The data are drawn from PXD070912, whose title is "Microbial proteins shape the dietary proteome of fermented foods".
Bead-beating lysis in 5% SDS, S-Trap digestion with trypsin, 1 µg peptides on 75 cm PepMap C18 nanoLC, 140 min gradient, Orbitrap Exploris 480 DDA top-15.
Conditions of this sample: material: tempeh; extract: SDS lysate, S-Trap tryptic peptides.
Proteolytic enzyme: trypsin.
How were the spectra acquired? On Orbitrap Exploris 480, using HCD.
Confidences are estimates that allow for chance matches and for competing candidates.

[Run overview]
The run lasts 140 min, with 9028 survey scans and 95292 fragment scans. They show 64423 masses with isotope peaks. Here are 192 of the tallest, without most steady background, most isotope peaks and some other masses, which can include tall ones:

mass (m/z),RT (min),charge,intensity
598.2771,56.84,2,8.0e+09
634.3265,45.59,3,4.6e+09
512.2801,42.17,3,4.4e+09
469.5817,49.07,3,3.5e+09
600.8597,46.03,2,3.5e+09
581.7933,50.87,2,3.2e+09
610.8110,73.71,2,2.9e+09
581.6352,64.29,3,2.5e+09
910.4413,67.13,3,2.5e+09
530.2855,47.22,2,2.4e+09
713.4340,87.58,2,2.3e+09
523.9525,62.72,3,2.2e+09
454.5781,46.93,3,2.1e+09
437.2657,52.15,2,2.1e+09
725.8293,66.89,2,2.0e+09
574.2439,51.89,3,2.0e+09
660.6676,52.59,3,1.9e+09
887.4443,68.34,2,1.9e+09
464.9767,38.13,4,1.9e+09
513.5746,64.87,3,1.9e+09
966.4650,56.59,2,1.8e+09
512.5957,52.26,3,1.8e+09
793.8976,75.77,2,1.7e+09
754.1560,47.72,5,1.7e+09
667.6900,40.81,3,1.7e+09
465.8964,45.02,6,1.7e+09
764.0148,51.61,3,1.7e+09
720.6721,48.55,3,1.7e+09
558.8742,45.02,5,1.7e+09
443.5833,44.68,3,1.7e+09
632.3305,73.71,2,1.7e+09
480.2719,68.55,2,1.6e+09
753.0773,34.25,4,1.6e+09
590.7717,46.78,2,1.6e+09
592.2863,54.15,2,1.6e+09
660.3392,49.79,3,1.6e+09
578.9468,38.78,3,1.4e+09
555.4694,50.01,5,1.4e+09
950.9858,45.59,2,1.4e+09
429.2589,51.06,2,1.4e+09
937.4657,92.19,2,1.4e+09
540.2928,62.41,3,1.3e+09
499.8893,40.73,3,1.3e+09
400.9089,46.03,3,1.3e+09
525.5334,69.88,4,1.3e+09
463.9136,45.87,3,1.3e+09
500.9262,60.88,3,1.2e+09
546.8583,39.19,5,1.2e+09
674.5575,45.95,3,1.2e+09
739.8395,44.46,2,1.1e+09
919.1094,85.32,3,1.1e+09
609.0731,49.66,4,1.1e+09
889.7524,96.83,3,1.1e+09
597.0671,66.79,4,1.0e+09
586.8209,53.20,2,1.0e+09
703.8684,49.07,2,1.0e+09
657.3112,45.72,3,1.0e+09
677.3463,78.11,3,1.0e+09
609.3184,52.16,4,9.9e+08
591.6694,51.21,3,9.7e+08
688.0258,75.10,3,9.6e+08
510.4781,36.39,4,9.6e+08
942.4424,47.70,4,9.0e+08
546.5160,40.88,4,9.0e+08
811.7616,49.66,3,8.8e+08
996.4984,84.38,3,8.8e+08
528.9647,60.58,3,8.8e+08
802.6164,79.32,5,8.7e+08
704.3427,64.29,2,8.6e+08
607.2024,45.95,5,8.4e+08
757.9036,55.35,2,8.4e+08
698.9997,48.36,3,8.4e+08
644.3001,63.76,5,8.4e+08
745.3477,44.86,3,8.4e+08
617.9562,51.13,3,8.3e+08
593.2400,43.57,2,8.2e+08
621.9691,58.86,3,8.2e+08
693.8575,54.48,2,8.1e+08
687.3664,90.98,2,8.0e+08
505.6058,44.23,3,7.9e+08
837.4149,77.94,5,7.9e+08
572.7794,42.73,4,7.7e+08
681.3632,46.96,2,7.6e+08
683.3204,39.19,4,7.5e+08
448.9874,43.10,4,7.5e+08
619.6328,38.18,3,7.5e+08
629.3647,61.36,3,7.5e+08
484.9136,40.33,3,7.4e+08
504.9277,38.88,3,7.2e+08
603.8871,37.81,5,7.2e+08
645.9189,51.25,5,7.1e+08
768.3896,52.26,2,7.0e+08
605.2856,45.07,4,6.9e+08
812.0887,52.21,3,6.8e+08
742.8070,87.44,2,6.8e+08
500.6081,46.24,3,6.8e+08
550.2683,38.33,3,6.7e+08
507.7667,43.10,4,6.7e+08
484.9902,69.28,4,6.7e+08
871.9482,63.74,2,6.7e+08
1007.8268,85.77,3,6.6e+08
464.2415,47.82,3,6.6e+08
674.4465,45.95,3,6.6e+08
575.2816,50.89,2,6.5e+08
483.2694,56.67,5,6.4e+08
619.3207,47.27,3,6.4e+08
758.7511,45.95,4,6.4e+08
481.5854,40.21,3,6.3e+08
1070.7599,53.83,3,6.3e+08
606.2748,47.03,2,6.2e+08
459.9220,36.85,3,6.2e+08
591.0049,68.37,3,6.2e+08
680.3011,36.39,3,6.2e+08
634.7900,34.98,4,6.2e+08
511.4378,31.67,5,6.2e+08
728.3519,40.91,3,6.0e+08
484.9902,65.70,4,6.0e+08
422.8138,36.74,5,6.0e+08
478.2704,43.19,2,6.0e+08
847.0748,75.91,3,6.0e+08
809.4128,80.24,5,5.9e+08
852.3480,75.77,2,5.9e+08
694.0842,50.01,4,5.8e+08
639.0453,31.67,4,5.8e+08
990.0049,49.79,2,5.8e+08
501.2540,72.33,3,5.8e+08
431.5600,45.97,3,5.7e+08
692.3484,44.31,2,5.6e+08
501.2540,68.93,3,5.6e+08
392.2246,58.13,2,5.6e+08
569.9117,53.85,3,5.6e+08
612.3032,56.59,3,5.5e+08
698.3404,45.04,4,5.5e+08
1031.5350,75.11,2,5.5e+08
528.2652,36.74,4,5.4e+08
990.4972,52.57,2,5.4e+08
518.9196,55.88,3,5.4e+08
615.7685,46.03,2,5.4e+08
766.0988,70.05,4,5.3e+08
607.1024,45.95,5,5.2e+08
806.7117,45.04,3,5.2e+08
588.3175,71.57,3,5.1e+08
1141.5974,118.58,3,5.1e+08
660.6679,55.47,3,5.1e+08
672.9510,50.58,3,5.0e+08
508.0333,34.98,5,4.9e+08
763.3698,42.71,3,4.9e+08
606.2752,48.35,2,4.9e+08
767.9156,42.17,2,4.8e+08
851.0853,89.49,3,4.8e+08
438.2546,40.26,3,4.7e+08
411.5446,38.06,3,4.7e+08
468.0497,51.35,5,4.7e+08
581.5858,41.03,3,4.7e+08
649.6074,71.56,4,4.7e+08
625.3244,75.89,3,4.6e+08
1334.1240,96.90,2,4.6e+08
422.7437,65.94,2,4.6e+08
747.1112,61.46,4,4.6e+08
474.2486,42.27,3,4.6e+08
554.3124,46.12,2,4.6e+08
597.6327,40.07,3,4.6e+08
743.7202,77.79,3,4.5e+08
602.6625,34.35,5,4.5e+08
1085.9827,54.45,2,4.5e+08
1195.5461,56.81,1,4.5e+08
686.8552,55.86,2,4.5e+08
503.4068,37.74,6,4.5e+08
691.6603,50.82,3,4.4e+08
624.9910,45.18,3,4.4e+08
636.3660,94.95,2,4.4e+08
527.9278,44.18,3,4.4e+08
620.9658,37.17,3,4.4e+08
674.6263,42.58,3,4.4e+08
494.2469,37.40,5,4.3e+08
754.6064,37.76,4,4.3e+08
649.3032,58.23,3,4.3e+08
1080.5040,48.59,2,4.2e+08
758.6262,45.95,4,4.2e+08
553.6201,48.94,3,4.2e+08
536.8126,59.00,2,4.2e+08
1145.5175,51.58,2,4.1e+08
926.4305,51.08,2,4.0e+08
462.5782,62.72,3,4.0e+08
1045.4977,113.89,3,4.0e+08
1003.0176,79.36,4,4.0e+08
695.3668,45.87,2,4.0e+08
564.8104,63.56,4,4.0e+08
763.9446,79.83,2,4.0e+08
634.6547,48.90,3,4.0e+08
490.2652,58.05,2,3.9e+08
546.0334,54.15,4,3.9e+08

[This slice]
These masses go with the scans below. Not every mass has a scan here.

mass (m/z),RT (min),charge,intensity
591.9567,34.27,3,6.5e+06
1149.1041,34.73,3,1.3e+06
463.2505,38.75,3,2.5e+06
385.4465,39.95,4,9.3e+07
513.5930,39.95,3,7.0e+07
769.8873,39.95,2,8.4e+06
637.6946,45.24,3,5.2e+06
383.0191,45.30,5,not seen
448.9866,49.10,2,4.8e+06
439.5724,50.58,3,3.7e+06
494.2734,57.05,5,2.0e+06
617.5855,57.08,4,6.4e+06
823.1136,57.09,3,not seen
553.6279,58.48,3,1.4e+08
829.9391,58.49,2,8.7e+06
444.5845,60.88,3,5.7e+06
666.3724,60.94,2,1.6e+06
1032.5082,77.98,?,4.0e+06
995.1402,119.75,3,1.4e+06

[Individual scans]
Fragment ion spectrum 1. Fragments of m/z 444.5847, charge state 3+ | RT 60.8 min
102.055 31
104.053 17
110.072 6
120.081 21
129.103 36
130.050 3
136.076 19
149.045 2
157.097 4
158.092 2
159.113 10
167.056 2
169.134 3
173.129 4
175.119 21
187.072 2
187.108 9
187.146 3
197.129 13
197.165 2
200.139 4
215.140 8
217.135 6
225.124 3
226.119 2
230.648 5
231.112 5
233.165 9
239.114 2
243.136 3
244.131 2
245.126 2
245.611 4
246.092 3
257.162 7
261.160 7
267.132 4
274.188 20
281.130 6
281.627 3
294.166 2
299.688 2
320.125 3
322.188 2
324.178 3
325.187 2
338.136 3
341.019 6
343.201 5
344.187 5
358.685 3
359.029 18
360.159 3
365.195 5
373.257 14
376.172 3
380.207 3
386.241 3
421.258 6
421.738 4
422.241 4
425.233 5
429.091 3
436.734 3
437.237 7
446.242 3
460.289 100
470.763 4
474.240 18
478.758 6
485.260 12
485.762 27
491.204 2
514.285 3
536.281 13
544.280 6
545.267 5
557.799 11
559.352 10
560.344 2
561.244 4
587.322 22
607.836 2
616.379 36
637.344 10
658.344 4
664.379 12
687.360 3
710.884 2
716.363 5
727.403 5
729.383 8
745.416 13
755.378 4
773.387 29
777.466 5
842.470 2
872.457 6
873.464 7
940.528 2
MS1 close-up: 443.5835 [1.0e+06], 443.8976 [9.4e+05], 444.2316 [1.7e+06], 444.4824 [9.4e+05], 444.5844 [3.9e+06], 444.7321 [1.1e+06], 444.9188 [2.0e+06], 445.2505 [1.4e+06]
Peptide call: KVDMLEGVSVVR, 99%
Assignments:
102.055  Imm-E
104.053  Imm-M
129.103  internal GV-CO
157.097  internal GV
158.092  y1-NH3+
159.113  internal VS-CO
175.119  y1+
187.072  internal EG
187.108  internal VS
215.140  internal LE-CO
225.124  internal LE-H2O
226.119  internal GVS-H2O
230.648  y4++
243.136  internal LE
244.131  internal GVS
257.162  y2-NH3+
274.188  y2+
294.166  b5++
299.688  y6-H2O++
325.187  b3-H2O+
343.201  b3+
358.685  b6++
360.159  internal DML
373.257  y3+
436.734  b8++
446.242  a4+
460.289  y4+
474.240  b4+
544.280  y10-NH3++
559.352  y5+
587.322  b5+
616.379  y6+
716.363  b6+
745.416  y7+
755.378  b7-H2O+
773.387  b7+
872.457  b8+
Probably mixed in: THHNAVSSYIKDVFR, charge 4, m/z 444.23; its peaks: b2+ 239.114, y2+ 322.188, b3+ 376.172, y3+ 421.258, y4+ 536.281, y5+ 664.379, y6+ 777.466, y7+ 940.528

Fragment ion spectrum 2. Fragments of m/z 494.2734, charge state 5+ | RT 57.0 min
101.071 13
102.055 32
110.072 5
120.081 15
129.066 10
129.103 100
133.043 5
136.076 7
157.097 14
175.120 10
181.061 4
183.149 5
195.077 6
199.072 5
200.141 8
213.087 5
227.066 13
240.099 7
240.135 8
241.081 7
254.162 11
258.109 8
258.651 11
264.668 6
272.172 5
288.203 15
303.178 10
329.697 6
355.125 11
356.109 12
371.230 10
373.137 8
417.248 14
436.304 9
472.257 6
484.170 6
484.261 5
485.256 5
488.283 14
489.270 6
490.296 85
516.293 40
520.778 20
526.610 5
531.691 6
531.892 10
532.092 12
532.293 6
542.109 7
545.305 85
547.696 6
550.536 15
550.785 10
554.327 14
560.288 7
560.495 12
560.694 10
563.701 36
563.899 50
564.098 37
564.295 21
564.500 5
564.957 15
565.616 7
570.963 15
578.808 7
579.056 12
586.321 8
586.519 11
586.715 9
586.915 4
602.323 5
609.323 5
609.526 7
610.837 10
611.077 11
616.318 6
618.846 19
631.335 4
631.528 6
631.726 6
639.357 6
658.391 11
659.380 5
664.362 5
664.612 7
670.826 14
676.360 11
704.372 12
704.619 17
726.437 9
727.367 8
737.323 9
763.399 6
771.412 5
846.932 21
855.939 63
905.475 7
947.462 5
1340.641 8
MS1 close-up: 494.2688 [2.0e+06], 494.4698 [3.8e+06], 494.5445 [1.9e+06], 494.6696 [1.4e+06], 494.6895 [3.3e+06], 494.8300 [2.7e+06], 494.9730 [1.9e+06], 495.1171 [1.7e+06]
Peptide call: EKLPADKAVTREDAEGVIGAELR, 90%
Assignments:
102.055  a1+
175.120  y1+
240.099  internal AEG-H2O
240.135  b2-H2O+
258.109  internal AEG
288.203  y2+
329.697  y6++
371.230  b3+
373.137  internal DAEG
417.248  y3+
485.256  b13+++
488.283  y4+
545.305  y5+
570.963  b16+++
658.391  y6+
846.932  b16-H2O++
855.939  b16++
905.475  b17++

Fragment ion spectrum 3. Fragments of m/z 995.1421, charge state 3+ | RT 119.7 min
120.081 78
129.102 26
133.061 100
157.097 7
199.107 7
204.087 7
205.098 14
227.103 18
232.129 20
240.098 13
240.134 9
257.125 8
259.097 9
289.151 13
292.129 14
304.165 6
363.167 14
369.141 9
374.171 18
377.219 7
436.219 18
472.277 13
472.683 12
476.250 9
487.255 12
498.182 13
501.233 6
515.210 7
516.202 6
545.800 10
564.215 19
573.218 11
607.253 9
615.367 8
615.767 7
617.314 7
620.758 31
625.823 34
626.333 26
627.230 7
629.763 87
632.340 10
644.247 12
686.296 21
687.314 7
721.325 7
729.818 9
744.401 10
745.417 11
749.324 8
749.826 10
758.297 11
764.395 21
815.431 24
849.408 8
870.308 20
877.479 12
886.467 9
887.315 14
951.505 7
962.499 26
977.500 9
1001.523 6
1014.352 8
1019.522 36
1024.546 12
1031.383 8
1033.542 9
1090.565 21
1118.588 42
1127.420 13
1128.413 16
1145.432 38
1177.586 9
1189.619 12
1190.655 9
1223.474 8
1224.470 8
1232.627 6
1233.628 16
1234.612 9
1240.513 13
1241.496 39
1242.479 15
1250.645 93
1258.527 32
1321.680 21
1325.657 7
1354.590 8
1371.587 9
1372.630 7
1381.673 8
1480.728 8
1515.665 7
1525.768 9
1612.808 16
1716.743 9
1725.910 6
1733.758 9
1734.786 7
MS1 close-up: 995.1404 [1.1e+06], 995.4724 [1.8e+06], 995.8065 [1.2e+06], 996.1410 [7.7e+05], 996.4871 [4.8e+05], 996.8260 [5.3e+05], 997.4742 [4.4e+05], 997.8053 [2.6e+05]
Peptide call: QQEEENEGSNILSGFAPEFLKEAFGVN, 99%
Assignments:
120.081  Imm-F
129.102  internal GV-CO
133.061  y1+
157.097  internal GV
199.107  internal PE-CO
205.098  internal GF
227.103  internal PE
232.129  y2+
240.098  b2-NH3+
257.125  b2+
289.151  y3+
292.129  internal SGF
304.165  internal FGV
363.167  internal SGFA
369.141  b3-NH3+
374.171  internal PEF
436.219  y4+
476.250  internal KEAF
487.255  internal PEFL
498.182  b4-NH3+
515.210  b4+
617.314  y11-NH3++
625.823  y11++
627.230  b5-NH3+
644.247  b5+
758.297  b6+
764.395  y7+
870.308  b7-NH3+
877.479  y8+
1024.546  y9+
1031.383  b9+
1127.420  b10-H2O+
1128.413  b10-NH3+
1145.432  b10+
1232.627  y11-H2O+
1233.628  y11-NH3+
1240.513  b11-H2O+
1241.496  b11-NH3+
1250.645  y11+
1258.527  b11+
1321.680  y12+
1354.590  b12-NH3+
1515.665  b14+
1525.768  y14+
1612.808  y15+
1716.743  b16-NH3+
1733.758  b16+

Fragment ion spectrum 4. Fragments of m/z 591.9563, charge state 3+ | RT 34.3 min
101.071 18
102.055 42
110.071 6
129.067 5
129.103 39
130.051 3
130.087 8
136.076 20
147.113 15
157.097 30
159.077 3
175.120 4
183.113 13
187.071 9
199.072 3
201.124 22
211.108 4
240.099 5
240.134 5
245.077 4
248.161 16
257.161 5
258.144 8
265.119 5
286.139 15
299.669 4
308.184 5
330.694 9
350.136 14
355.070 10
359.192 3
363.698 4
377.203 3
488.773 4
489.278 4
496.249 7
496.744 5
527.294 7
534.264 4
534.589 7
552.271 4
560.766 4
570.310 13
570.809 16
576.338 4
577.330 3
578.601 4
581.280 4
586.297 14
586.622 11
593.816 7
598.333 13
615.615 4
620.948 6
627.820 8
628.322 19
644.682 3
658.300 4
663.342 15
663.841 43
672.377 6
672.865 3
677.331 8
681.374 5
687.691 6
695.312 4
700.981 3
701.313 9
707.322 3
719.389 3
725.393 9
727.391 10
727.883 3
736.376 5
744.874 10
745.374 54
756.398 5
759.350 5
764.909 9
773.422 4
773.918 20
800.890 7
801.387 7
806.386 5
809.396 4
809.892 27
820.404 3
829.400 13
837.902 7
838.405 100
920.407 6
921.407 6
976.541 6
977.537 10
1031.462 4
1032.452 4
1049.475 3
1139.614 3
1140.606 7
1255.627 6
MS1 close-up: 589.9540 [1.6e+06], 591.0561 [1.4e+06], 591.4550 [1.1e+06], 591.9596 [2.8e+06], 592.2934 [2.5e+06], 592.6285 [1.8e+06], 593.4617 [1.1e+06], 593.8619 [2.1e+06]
Peptide call: VGEYADYGSQKAKETK, 90%
Assignments:
101.071  Imm-Q
102.055  Imm-E
129.103  a2+
130.087  y1-NH3+
136.076  Imm-Y
147.113  y1+
157.097  b2+
248.161  y2+
258.144  a3+
286.139  b3+
350.136  internal GEY
359.192  y3-H2O+
377.203  y3+
488.773  y9++
489.278  y9++ M+1
570.310  y10++
570.809  y10++ M+1
576.338  y5+
627.820  y11++
663.342  y12++
744.874  y13++
800.890  y14-NH3++
801.387  y14-NH3++ M+1
809.396  y14++
829.400  y15-NH3++
837.902  y15++
976.541  y9+
1139.614  y10+

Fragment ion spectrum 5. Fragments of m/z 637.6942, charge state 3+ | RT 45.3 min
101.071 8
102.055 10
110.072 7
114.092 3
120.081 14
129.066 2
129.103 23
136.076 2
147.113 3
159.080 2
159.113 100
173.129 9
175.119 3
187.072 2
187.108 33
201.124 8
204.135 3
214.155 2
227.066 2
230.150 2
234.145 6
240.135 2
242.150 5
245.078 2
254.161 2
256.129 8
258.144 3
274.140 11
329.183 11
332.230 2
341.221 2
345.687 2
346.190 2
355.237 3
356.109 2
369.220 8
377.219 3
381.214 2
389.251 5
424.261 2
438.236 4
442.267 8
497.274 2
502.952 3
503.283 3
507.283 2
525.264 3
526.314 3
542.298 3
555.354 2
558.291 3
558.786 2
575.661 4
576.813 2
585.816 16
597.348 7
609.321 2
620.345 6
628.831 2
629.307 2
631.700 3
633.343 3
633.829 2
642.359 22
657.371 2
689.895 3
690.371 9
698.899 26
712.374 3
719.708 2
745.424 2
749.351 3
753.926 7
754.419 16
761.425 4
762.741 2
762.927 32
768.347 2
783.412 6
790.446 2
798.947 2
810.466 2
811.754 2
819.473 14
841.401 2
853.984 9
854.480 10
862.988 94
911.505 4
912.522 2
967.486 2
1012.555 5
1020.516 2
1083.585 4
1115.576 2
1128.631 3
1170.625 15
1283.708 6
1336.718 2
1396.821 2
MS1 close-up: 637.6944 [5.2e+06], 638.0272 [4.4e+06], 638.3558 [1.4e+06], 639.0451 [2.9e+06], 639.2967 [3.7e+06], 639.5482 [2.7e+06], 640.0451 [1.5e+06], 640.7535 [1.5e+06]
Peptide call: SVSLQLISATKADAHGKGK, 99%
Assignments:
101.071  Imm-Q
110.072  Imm-H
129.103  y1-H2O+
147.113  y1+
159.113  a2+
173.129  internal SL-CO
187.072  internal AD
187.108  b2+
201.124  internal SL
204.135  y2+
214.155  internal LQ-CO
230.150  internal TK
242.150  internal LQ
256.129  b3-H2O+
274.140  b3+
329.183  internal SLQ
332.230  y3+
355.237  internal LQL
389.251  y4+
442.267  internal SLQL
497.274  b5-H2O+
526.314  y5+
542.298  y11++
575.661  y17+++
576.813  y12-H2O++
585.816  y12++
597.348  y6+
642.359  y13++
689.895  y14-H2O++
698.899  y14++
712.374  y7+
753.926  y15-H2O++
754.419  y15-NH3++
762.927  y15++
783.412  y8+
810.466  b8-H2O+
819.473  y16++
853.984  y17-H2O++
854.480  b17++
862.988  y17++
911.505  y9+
912.522  y18++
1012.555  y10+
1083.585  y11+
1170.625  y12+
1283.708  y13+

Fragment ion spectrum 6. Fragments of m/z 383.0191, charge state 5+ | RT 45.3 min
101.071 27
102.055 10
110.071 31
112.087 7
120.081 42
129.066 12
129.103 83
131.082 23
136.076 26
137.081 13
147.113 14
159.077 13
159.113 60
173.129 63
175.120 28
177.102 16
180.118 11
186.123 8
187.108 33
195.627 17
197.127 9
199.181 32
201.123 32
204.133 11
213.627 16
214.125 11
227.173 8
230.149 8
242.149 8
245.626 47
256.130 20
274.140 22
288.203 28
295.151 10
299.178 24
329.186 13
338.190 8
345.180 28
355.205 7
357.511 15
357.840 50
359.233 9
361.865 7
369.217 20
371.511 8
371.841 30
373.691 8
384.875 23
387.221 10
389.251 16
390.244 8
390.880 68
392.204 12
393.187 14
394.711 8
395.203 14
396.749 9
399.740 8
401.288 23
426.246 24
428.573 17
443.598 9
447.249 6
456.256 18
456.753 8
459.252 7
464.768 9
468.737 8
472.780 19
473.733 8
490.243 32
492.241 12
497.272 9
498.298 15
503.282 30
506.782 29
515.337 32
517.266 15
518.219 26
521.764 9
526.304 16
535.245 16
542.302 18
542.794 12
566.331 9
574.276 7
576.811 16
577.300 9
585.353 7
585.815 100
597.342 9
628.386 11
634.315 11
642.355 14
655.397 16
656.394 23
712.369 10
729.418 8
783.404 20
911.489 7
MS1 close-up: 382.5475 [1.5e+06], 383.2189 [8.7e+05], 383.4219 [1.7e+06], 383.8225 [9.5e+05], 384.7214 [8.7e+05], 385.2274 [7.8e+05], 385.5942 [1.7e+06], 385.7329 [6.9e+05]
The same neutral mass as scan 5, at another charge and at about the same time. Recurring here: that scan's y5+, y6+, y7+, y8+, y9+, y11++, y12++ and y13++.
Peptide call: SVSLQLISATKADAHGKGK, 99%
Assignments:
101.071  Imm-Q
110.071  Imm-H
129.103  y1-H2O+
147.113  y1+
159.113  a2+
186.123  y2-H2O+
187.108  b2+
204.133  y2+
256.130  b3-H2O+
274.140  b3+
299.178  y6++
338.190  y10+++
361.865  y11+++
369.217  b4-H2O+
387.221  b4+
389.251  y4+
390.880  y12+++
392.204  y8++
428.573  y13+++
447.249  y9-H2O++
456.256  y9++
497.272  b5-H2O+
506.782  y10++
526.304  y5+
542.302  y11++
576.811  y12-H2O++
577.300  y12-NH3++
585.815  y12++
597.342  y6+
642.355  y13++
712.369  y7+
783.404  y8+
911.489  y9+

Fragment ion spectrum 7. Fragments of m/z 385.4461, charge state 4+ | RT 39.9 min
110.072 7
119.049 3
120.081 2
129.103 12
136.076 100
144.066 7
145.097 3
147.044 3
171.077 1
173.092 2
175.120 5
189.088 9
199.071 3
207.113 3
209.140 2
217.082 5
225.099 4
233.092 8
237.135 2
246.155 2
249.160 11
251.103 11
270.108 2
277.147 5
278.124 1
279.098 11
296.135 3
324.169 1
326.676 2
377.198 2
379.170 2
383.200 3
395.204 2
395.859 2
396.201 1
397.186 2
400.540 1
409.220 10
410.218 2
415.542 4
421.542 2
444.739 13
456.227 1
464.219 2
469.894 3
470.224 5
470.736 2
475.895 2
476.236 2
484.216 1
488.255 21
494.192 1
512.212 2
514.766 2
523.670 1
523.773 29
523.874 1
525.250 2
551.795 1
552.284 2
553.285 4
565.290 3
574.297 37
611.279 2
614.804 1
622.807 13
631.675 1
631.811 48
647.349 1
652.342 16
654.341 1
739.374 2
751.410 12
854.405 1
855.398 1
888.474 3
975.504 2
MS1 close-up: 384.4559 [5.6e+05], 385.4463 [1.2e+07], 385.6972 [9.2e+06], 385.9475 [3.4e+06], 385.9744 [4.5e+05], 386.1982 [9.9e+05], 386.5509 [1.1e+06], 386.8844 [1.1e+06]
Peptide call: IYDTASHVKDYAR, 99%
Assignments:
110.072  Imm-H
136.076  Imm-Y
145.097  internal TA-CO
173.092  internal TA
175.120  y1+
189.088  internal DT-CO
199.071  internal DT-H2O
209.140  internal HV-CO
217.082  internal DT
225.099  internal SH
237.135  internal HV
246.155  y2+
249.160  a2+
251.103  internal YD-CO
278.124  internal ASH-H2O
279.098  internal YD
296.135  internal ASH
324.169  internal SHV
326.676  y5++
383.200  y10+++
395.204  internal ASHV
397.186  internal TASH
409.220  y3+
421.542  y11+++
444.739  y7++
475.895  y12+++
488.255  y8++
514.766  y9-H2O++
523.773  y9++
565.290  y10-H2O++
574.297  y10++
622.807  y11-H2O++
631.811  y11++
652.342  y5+
751.410  y6+
888.474  y7+
975.504  y8+

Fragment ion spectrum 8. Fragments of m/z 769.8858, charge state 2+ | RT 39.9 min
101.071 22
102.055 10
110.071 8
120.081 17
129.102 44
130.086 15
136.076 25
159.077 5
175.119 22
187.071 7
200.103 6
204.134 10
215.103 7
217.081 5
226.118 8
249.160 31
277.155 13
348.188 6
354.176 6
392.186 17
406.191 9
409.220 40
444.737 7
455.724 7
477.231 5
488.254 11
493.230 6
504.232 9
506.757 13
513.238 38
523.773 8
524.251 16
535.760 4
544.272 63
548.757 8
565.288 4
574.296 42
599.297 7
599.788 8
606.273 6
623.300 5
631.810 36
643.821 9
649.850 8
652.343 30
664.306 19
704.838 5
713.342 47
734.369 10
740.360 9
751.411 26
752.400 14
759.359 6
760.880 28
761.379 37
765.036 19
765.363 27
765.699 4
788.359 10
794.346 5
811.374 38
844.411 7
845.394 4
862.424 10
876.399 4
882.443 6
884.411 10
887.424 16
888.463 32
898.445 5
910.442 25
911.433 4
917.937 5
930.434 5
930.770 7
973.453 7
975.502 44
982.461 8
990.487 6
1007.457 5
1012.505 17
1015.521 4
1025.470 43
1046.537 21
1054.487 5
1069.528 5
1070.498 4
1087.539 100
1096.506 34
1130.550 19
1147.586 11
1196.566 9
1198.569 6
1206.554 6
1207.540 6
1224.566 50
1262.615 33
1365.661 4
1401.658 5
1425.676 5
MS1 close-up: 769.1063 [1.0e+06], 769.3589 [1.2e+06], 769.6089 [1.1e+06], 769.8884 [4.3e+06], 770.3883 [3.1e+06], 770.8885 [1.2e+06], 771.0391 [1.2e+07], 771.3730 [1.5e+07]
Same neutral mass as scan 7, in a different charge state and at about the same time. Recurring here: that scan's y6+, y7+, y7++, y8+, y8++, y9++, y10++ and y11++.
Peptide call: IYDTASHVKDYAR, 99%
Assignments:
110.071  Imm-H
136.076  Imm-Y
159.077  internal AS
175.119  y1+
217.081  internal DT
249.160  a2+
277.155  b2+
392.186  b3+
409.220  y3+
444.737  y7++
488.254  y8++
493.230  b4+
523.773  y9++
524.251  y4+
565.288  y10-H2O++
574.296  y10++
623.300  y11-NH3++
631.810  y11++
652.343  y5+
713.342  y12++
751.411  y6+
760.880  parent-H2O++
761.379  parent-H2O++ M+1
788.359  b7+
887.424  b8+
888.463  y7+
975.502  y8+
1015.521  b9+
1046.537  y9+
1130.550  b10+
1147.586  y10+
1262.615  y11+
1425.676  y12+

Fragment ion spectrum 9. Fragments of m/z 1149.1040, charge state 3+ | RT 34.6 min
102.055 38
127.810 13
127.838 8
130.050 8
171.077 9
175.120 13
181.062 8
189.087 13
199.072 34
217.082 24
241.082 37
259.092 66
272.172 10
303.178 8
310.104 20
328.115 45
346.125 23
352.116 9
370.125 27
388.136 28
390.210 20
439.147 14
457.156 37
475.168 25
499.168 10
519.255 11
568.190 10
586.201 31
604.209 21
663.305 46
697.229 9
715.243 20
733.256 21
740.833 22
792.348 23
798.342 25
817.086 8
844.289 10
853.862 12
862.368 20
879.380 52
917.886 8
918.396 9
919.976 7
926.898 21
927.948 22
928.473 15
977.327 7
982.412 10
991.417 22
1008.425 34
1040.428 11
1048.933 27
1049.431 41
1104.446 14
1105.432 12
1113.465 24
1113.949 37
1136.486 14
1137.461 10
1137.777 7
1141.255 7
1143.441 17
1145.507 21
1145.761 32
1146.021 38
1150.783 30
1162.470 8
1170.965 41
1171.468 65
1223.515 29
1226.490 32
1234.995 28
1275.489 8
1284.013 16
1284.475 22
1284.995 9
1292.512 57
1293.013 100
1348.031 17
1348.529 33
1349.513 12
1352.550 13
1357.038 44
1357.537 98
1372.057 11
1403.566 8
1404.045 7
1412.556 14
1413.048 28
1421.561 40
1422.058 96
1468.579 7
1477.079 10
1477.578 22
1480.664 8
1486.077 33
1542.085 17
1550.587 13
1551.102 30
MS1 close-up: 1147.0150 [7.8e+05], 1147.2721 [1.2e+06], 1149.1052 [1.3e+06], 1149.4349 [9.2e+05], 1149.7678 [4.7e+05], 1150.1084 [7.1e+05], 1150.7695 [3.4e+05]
Peptide call: ESEEEEEDQDEDEEQDKESQESEGSESQR, 99%
Assignments:
102.055  a1+
175.120  y1+
189.087  a2+
199.072  b2-H2O+
217.082  b2+
241.082  internal EE-H2O
259.092  internal EE
303.178  y2+
328.115  b3-H2O+
346.125  b3+
370.125  internal EEE-H2O
388.136  internal EEE
390.210  y3+
457.156  b4-H2O+
475.168  b4+
519.255  y4+
586.201  b5-H2O+
604.209  b5+
663.305  y6+
715.243  b6-H2O+
733.256  b6+
740.833  y13++
792.348  y7+
798.342  y14++
844.289  b7-H2O+
853.862  y15-NH3++
862.368  y15++
879.380  y8+
917.886  y16-H2O++
918.396  y16-NH3++
926.898  y16++
977.327  b8+
982.412  y17-H2O++
991.417  y17++
1008.425  y9+
1040.428  y18-NH3++
1048.933  y18++
1049.431  y18++ M+1
1104.446  y19-H2O++
1113.465  y19++
1136.486  y10+
1143.441  parent-NH3+++
1162.470  y20-NH3++
1170.965  y20++
1171.468  y20++ M+1
1223.515  y11+
1226.490  y21-NH3++
1234.995  y21++
1284.013  y22-NH3++
1292.512  y22++
1293.013  y22++ M+1
1348.031  y23-H2O++
1348.529  y23-NH3++
1352.550  y12+
1357.038  y23++
1357.537  y23++ M+1
1412.556  y24-H2O++
1413.048  y24-NH3++
1421.561  y24++
1422.058  y24++ M+1
1477.079  y25-H2O++
1477.578  y25-NH3++
1480.664  y13+
1486.077  y25++
1542.085  y26-NH3++
1550.587  y26++
1551.102  y26++ M+1

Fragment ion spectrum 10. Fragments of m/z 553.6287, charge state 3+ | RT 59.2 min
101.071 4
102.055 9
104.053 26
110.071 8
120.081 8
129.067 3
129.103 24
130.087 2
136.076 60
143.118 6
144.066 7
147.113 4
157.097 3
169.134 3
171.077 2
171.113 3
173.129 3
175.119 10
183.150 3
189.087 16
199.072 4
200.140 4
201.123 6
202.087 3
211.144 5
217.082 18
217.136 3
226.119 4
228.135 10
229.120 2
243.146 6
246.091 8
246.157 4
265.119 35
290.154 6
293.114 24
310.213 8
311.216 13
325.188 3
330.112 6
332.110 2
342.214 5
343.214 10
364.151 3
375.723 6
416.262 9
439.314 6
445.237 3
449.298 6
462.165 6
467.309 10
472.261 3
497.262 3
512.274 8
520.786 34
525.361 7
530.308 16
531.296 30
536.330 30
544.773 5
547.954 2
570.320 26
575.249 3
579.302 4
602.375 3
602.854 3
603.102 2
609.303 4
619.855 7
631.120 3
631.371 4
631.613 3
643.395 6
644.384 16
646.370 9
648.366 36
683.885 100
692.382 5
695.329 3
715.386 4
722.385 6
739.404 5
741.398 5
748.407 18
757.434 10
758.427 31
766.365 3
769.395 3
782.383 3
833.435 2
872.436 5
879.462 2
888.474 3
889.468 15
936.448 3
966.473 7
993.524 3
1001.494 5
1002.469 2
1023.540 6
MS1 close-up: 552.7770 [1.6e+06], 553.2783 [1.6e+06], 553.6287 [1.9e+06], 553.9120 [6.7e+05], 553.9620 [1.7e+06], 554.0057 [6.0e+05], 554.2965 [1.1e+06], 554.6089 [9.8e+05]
Peptide call: YEAGVVPPARFEAPR, 99%
Assignments:
101.071  internal AG-CO
102.055  Imm-E
120.081  Imm-F
129.067  internal AG
129.103  internal GV-CO
136.076  Imm-Y
157.097  internal GV
175.119  y1+
228.135  internal AGV
265.119  a2+
293.114  b2+
343.214  y3+
364.151  b3+
472.261  y8++
520.786  b10++
547.954  parent-NH3+++
570.320  y10++
619.855  y11++
648.366  y12++
683.885  y13++
739.404  y14-H2O++
748.407  y14++

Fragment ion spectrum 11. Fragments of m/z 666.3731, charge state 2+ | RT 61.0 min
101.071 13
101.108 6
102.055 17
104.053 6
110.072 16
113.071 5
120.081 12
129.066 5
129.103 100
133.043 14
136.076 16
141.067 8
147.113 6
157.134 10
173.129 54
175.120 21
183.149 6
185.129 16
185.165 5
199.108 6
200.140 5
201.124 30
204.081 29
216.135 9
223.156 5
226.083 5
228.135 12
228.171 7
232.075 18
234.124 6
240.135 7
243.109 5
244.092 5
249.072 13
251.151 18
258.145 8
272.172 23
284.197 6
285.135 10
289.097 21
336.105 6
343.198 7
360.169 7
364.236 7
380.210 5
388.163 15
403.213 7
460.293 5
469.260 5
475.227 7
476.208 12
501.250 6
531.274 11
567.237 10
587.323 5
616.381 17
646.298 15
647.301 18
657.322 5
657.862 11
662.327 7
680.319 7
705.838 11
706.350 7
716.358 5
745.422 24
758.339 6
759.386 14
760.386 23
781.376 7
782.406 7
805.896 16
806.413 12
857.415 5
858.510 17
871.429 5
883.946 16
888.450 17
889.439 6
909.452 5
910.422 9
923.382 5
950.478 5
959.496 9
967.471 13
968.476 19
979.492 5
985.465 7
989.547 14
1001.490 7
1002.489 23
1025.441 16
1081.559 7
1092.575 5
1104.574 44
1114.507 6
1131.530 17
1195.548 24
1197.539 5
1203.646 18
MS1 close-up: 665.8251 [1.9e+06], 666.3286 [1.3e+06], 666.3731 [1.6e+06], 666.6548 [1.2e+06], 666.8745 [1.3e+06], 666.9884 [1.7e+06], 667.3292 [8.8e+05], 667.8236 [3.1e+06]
The same neutral mass as scan 1, at another charge and at about the same time. Shared peaks include scan 1's b3+, b5+, b6+, y1+, y4+, y6+ and y7+.
Peptide call: KVDMLEGVSVVR, 99%
Assignments:
101.108  a1+
102.055  Imm-E
104.053  Imm-M
175.120  y1+
228.171  b2+
343.198  b3+
460.293  y4+
587.323  b5+
616.381  y6+
657.862  parent-NH3++
716.358  b6+
745.422  y7+
858.510  y8+
959.496  b9+
989.547  y9+
1104.574  y10+
1203.646  y11+

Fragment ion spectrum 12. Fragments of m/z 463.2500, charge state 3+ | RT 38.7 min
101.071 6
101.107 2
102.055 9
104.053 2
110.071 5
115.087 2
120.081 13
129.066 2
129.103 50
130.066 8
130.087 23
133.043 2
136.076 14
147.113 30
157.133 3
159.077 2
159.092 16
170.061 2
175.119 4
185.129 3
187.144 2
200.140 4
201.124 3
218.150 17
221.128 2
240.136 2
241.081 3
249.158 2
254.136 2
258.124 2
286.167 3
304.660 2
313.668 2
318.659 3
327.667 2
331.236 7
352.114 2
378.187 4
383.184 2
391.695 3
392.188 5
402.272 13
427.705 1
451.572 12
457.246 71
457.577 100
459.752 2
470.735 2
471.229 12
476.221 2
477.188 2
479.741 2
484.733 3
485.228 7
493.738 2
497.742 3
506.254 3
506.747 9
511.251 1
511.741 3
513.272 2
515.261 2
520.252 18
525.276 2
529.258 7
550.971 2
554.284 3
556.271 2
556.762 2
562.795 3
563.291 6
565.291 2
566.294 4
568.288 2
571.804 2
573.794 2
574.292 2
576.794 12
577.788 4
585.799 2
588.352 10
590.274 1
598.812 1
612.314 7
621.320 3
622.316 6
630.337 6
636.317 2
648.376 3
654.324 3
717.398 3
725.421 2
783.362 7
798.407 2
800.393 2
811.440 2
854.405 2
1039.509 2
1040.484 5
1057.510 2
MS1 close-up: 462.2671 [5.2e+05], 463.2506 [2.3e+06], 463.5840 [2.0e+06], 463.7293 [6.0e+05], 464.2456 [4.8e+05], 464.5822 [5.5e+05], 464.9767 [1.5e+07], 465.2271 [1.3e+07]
Peptide call: QKREEEWALAK, 99%
Assignments:
101.071  a1+
101.107  Imm-K
102.055  Imm-E
120.081  b2-H2O++
129.103  y1-H2O+
130.087  y1-NH3+
147.113  y1+
157.133  internal AL-CO
159.092  Imm-W
185.129  internal AL
200.140  y2-H2O+
201.124  y2-NH3+
218.150  y2+
240.136  b2-NH3+
258.124  internal WA
286.167  y5-NH3++
327.667  b5-NH3++
331.236  y3+
391.695  b6-H2O++
392.188  b6-NH3++
402.272  y4+
457.246  parent-H2O+++
457.577  parent-NH3+++
484.733  b7-H2O++
485.228  b7-NH3++
493.738  b7++
520.252  b8-H2O++
525.276  b4-NH3+
529.258  b8++
566.294  y9++
576.794  b9-H2O++
585.799  b9++
588.352  y5+
612.314  b10-H2O++
621.320  b10++
630.337  y10++
654.324  b5-NH3+
717.398  y6+
783.362  b6-NH3+
800.393  b6+
1040.484  b8-NH3+
1057.510  b8+

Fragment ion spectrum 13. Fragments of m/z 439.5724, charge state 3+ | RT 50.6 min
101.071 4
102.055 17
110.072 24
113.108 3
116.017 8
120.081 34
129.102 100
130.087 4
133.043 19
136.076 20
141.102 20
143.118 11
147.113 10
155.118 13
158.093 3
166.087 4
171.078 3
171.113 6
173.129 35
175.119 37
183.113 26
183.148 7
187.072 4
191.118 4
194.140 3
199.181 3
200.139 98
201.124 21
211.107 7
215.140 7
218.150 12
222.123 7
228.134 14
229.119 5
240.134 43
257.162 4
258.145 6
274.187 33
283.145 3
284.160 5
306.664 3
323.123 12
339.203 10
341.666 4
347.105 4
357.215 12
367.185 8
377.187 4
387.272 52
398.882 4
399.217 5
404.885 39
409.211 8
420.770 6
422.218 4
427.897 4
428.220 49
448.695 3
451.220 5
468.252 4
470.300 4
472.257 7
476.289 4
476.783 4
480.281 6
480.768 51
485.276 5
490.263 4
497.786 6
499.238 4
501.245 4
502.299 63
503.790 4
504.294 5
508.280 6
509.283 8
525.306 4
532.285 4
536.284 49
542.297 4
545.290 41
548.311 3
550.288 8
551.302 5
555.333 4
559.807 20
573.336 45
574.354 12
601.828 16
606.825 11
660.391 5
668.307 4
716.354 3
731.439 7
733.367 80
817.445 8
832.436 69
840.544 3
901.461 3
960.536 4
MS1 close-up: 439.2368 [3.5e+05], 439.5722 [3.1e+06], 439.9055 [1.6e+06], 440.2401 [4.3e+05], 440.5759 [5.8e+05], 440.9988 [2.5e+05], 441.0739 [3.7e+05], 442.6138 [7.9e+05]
Peptide call: NLEKVC[Carbamidomethyl]ADLVR, 99%
Assignments:
102.055  Imm-E
133.043  Imm-C(cam)
158.093  y1-NH3+
175.119  y1+
187.072  internal AD
194.140  y3++
200.139  a2+
201.124  internal DL-CO
211.107  b2-NH3+
228.134  b2+
229.119  internal DL
240.134  internal EK-H2O
257.162  y2-NH3+
258.145  internal EK
274.187  y2+
284.160  b5-NH3++
339.203  internal EKV-H2O
347.105  internal C[Carbamidomethyl]AD
357.215  internal EKV
367.185  y6++
387.272  y3+
470.300  internal LEKV
472.257  y8-NH3++
480.768  y8++
485.276  b4+
502.299  y4+
536.284  y9-H2O++
545.290  y9++
573.336  y5+
601.828  y10++
733.367  y6+
832.436  y7+
960.536  y8+

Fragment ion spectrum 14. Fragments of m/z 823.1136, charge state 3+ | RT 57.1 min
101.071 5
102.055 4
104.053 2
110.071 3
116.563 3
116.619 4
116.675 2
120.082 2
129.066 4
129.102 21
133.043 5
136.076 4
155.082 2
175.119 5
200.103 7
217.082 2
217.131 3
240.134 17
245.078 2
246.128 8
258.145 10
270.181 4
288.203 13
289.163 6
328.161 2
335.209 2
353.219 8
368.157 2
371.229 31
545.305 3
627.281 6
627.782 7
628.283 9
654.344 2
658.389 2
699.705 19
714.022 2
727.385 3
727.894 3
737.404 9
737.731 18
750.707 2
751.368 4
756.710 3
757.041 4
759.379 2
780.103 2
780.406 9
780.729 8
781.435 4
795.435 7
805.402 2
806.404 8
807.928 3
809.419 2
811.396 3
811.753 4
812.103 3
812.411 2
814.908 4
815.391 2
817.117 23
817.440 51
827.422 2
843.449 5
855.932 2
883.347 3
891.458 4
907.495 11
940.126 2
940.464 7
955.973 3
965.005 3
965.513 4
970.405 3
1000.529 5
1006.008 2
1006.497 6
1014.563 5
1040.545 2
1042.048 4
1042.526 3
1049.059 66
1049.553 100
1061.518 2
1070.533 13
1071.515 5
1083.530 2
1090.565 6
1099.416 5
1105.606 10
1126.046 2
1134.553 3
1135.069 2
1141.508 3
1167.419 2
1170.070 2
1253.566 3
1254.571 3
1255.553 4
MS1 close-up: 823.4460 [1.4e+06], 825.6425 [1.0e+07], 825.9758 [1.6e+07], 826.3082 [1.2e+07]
The same neutral mass as scan 2, at another charge and at about the same time. Shared peaks include that scan's b3+, b16++, y1+, y2+, y5+ and y6+.
Peptide call: EKLPADKAVTREDAEGVIGAELR, 99%
Assignments:
102.055  a1+
175.119  y1+
240.134  b2-H2O+
258.145  b2+
270.181  internal GVI
288.203  y2+
353.219  b3-H2O+
371.229  b3+
545.305  y5+
654.344  b6+
658.389  y6+
699.705  y20+++
727.385  b13++
807.928  y15++
817.117  parent-H2O+++
817.440  parent-NH3+++
827.422  b15++
843.449  y16++
855.932  b16++
907.495  y17++
965.005  y18++
965.513  y18++ M+1
1000.529  y19++
1014.563  y10+
1040.545  y20-NH3++
1049.059  y20++
1049.553  y20++ M+1
1090.565  b21++
1105.606  y21++

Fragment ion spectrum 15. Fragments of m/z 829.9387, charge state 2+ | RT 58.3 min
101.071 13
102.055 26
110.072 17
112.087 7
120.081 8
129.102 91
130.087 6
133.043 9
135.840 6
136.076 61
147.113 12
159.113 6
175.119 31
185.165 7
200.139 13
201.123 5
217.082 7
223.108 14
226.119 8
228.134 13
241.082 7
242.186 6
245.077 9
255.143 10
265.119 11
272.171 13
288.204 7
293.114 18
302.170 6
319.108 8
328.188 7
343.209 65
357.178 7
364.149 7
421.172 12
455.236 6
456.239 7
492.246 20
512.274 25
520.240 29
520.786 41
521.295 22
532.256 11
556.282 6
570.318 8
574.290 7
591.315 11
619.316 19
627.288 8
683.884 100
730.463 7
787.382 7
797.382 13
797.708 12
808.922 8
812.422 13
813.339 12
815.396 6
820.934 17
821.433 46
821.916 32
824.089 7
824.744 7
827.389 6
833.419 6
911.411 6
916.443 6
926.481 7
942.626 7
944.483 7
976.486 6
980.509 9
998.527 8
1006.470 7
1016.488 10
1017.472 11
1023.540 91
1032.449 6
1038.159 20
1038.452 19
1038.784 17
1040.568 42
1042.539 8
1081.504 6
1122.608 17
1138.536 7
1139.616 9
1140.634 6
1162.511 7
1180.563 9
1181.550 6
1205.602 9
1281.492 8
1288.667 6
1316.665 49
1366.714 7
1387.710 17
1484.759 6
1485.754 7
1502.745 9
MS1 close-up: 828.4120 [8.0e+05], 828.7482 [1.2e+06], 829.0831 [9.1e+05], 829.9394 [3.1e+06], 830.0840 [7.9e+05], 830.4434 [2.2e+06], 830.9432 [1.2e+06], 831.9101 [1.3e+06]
The same neutral mass as scan 10, in a different charge state. The peaks in common include that scan's b2+, b3+, b10++, y1+, y3+, y10++ and y13++.
Peptide call: YEAGVVPPARFEAPR, 99%
Assignments:
102.055  Imm-E
112.087  Imm-R-NH3
120.081  Imm-F
136.076  Imm-Y
175.119  y1+
228.134  internal AGV
255.143  y2-NH3+
265.119  a2+
272.171  y2+
293.114  b2+
343.209  y3+
357.178  internal EAGV
364.149  b3+
421.172  b4+
492.246  a5+
512.274  b10-NH3++
520.240  b5+
520.786  b10++
570.318  y10++
591.315  a6+
619.316  b6+
683.884  y13++
820.934  parent-H2O++
821.433  parent-NH3++
926.481  y8-NH3+
1023.540  b10-NH3+
1040.568  b10+
1122.608  y10-NH3+
1288.667  a12+
1316.665  b12+
1387.710  b13+
1484.759  b14+
1485.754  b14+ M+1

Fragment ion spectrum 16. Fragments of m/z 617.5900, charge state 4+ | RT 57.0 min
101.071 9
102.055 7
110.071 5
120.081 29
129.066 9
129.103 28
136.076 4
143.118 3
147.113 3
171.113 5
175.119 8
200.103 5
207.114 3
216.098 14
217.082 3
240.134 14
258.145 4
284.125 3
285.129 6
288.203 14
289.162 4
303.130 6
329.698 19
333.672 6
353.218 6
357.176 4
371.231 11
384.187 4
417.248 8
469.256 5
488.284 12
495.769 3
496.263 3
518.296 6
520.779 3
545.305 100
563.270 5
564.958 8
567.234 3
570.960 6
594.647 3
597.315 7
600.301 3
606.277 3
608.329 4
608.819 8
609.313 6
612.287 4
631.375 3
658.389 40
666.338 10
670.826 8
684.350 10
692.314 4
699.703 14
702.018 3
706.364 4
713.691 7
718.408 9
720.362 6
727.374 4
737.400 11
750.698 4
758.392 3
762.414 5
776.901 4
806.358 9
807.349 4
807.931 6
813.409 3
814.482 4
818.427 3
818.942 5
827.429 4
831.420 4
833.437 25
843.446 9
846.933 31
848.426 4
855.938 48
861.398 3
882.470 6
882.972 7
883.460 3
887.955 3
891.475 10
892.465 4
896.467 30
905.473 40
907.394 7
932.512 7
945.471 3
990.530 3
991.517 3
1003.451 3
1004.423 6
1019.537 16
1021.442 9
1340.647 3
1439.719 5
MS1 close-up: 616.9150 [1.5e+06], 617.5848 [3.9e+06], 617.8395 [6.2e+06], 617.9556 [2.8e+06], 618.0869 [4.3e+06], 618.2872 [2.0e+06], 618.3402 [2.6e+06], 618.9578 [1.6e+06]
Same neutral mass as scan 2, at another charge and at about the same time. Recurring here: scan 2's b17++, y1+, y2+, y3+, y4+, y5+, y6+ and y6++.
Peptide call: EKLPADKAVTREDAEGVIGAELR, 90%
Assignments:
101.071  internal GA-CO
102.055  a1+
129.066  internal GA
143.118  internal AV-CO
171.113  internal AV
175.119  y1+
240.134  b2-H2O+
258.145  b2+
284.125  internal PAD
288.203  y2+
329.698  y6++
353.218  b3-H2O+
357.176  internal AEGV
371.231  b3+
417.248  y3+
488.284  y4+
518.296  b10-H2O++
545.305  y5+
570.960  b16+++
658.389  y6+
699.703  y20+++
737.400  y21+++
758.392  y14++
807.931  y15++
814.482  y8+
818.427  b15-H2O++
827.429  b15++
843.446  y16++
846.933  b16-H2O++
855.938  b16++
896.467  b17-H2O++
905.473  b17++
990.530  b19++
991.517  y19-H2O++
Probably mixed in: HFLAQSFNTNEDTAEK, charge 3, m/z 617.95; its peaks: y1+ 147.113, b4+ 469.256, y5+ 563.270, b5+ 597.315, b6+ 684.350, y6+ 692.314, y7+ 806.358, b7+ 831.420, y9+ 1021.442

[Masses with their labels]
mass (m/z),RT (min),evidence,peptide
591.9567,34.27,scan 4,VGEYADYGSQKAKETK
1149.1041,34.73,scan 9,ESEEEEEDQDEDEEQDKESQESEGSESQR
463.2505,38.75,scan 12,QKREEEWALAK
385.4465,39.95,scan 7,IYDTASHVKDYAR
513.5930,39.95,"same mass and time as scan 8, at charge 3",IYDTASHVKDYAR
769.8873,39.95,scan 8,IYDTASHVKDYAR
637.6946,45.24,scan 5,SVSLQLISATKADAHGKGK
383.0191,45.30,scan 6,SVSLQLISATKADAHGKGK
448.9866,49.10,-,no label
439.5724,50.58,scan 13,NLEKVC[Carbamidomethyl]ADLVR
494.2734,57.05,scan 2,EKLPADKAVTREDAEGVIGAELR
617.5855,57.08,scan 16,EKLPADKAVTREDAEGVIGAELR
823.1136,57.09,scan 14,EKLPADKAVTREDAEGVIGAELR
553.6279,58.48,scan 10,YEAGVVPPARFEAPR
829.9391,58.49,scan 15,YEAGVVPPARFEAPR
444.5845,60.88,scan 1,KVDMLEGVSVVR
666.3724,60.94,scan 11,KVDMLEGVSVVR
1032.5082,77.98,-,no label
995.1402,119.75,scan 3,QQEEENEGSNILSGFAPEFLKEAFGVN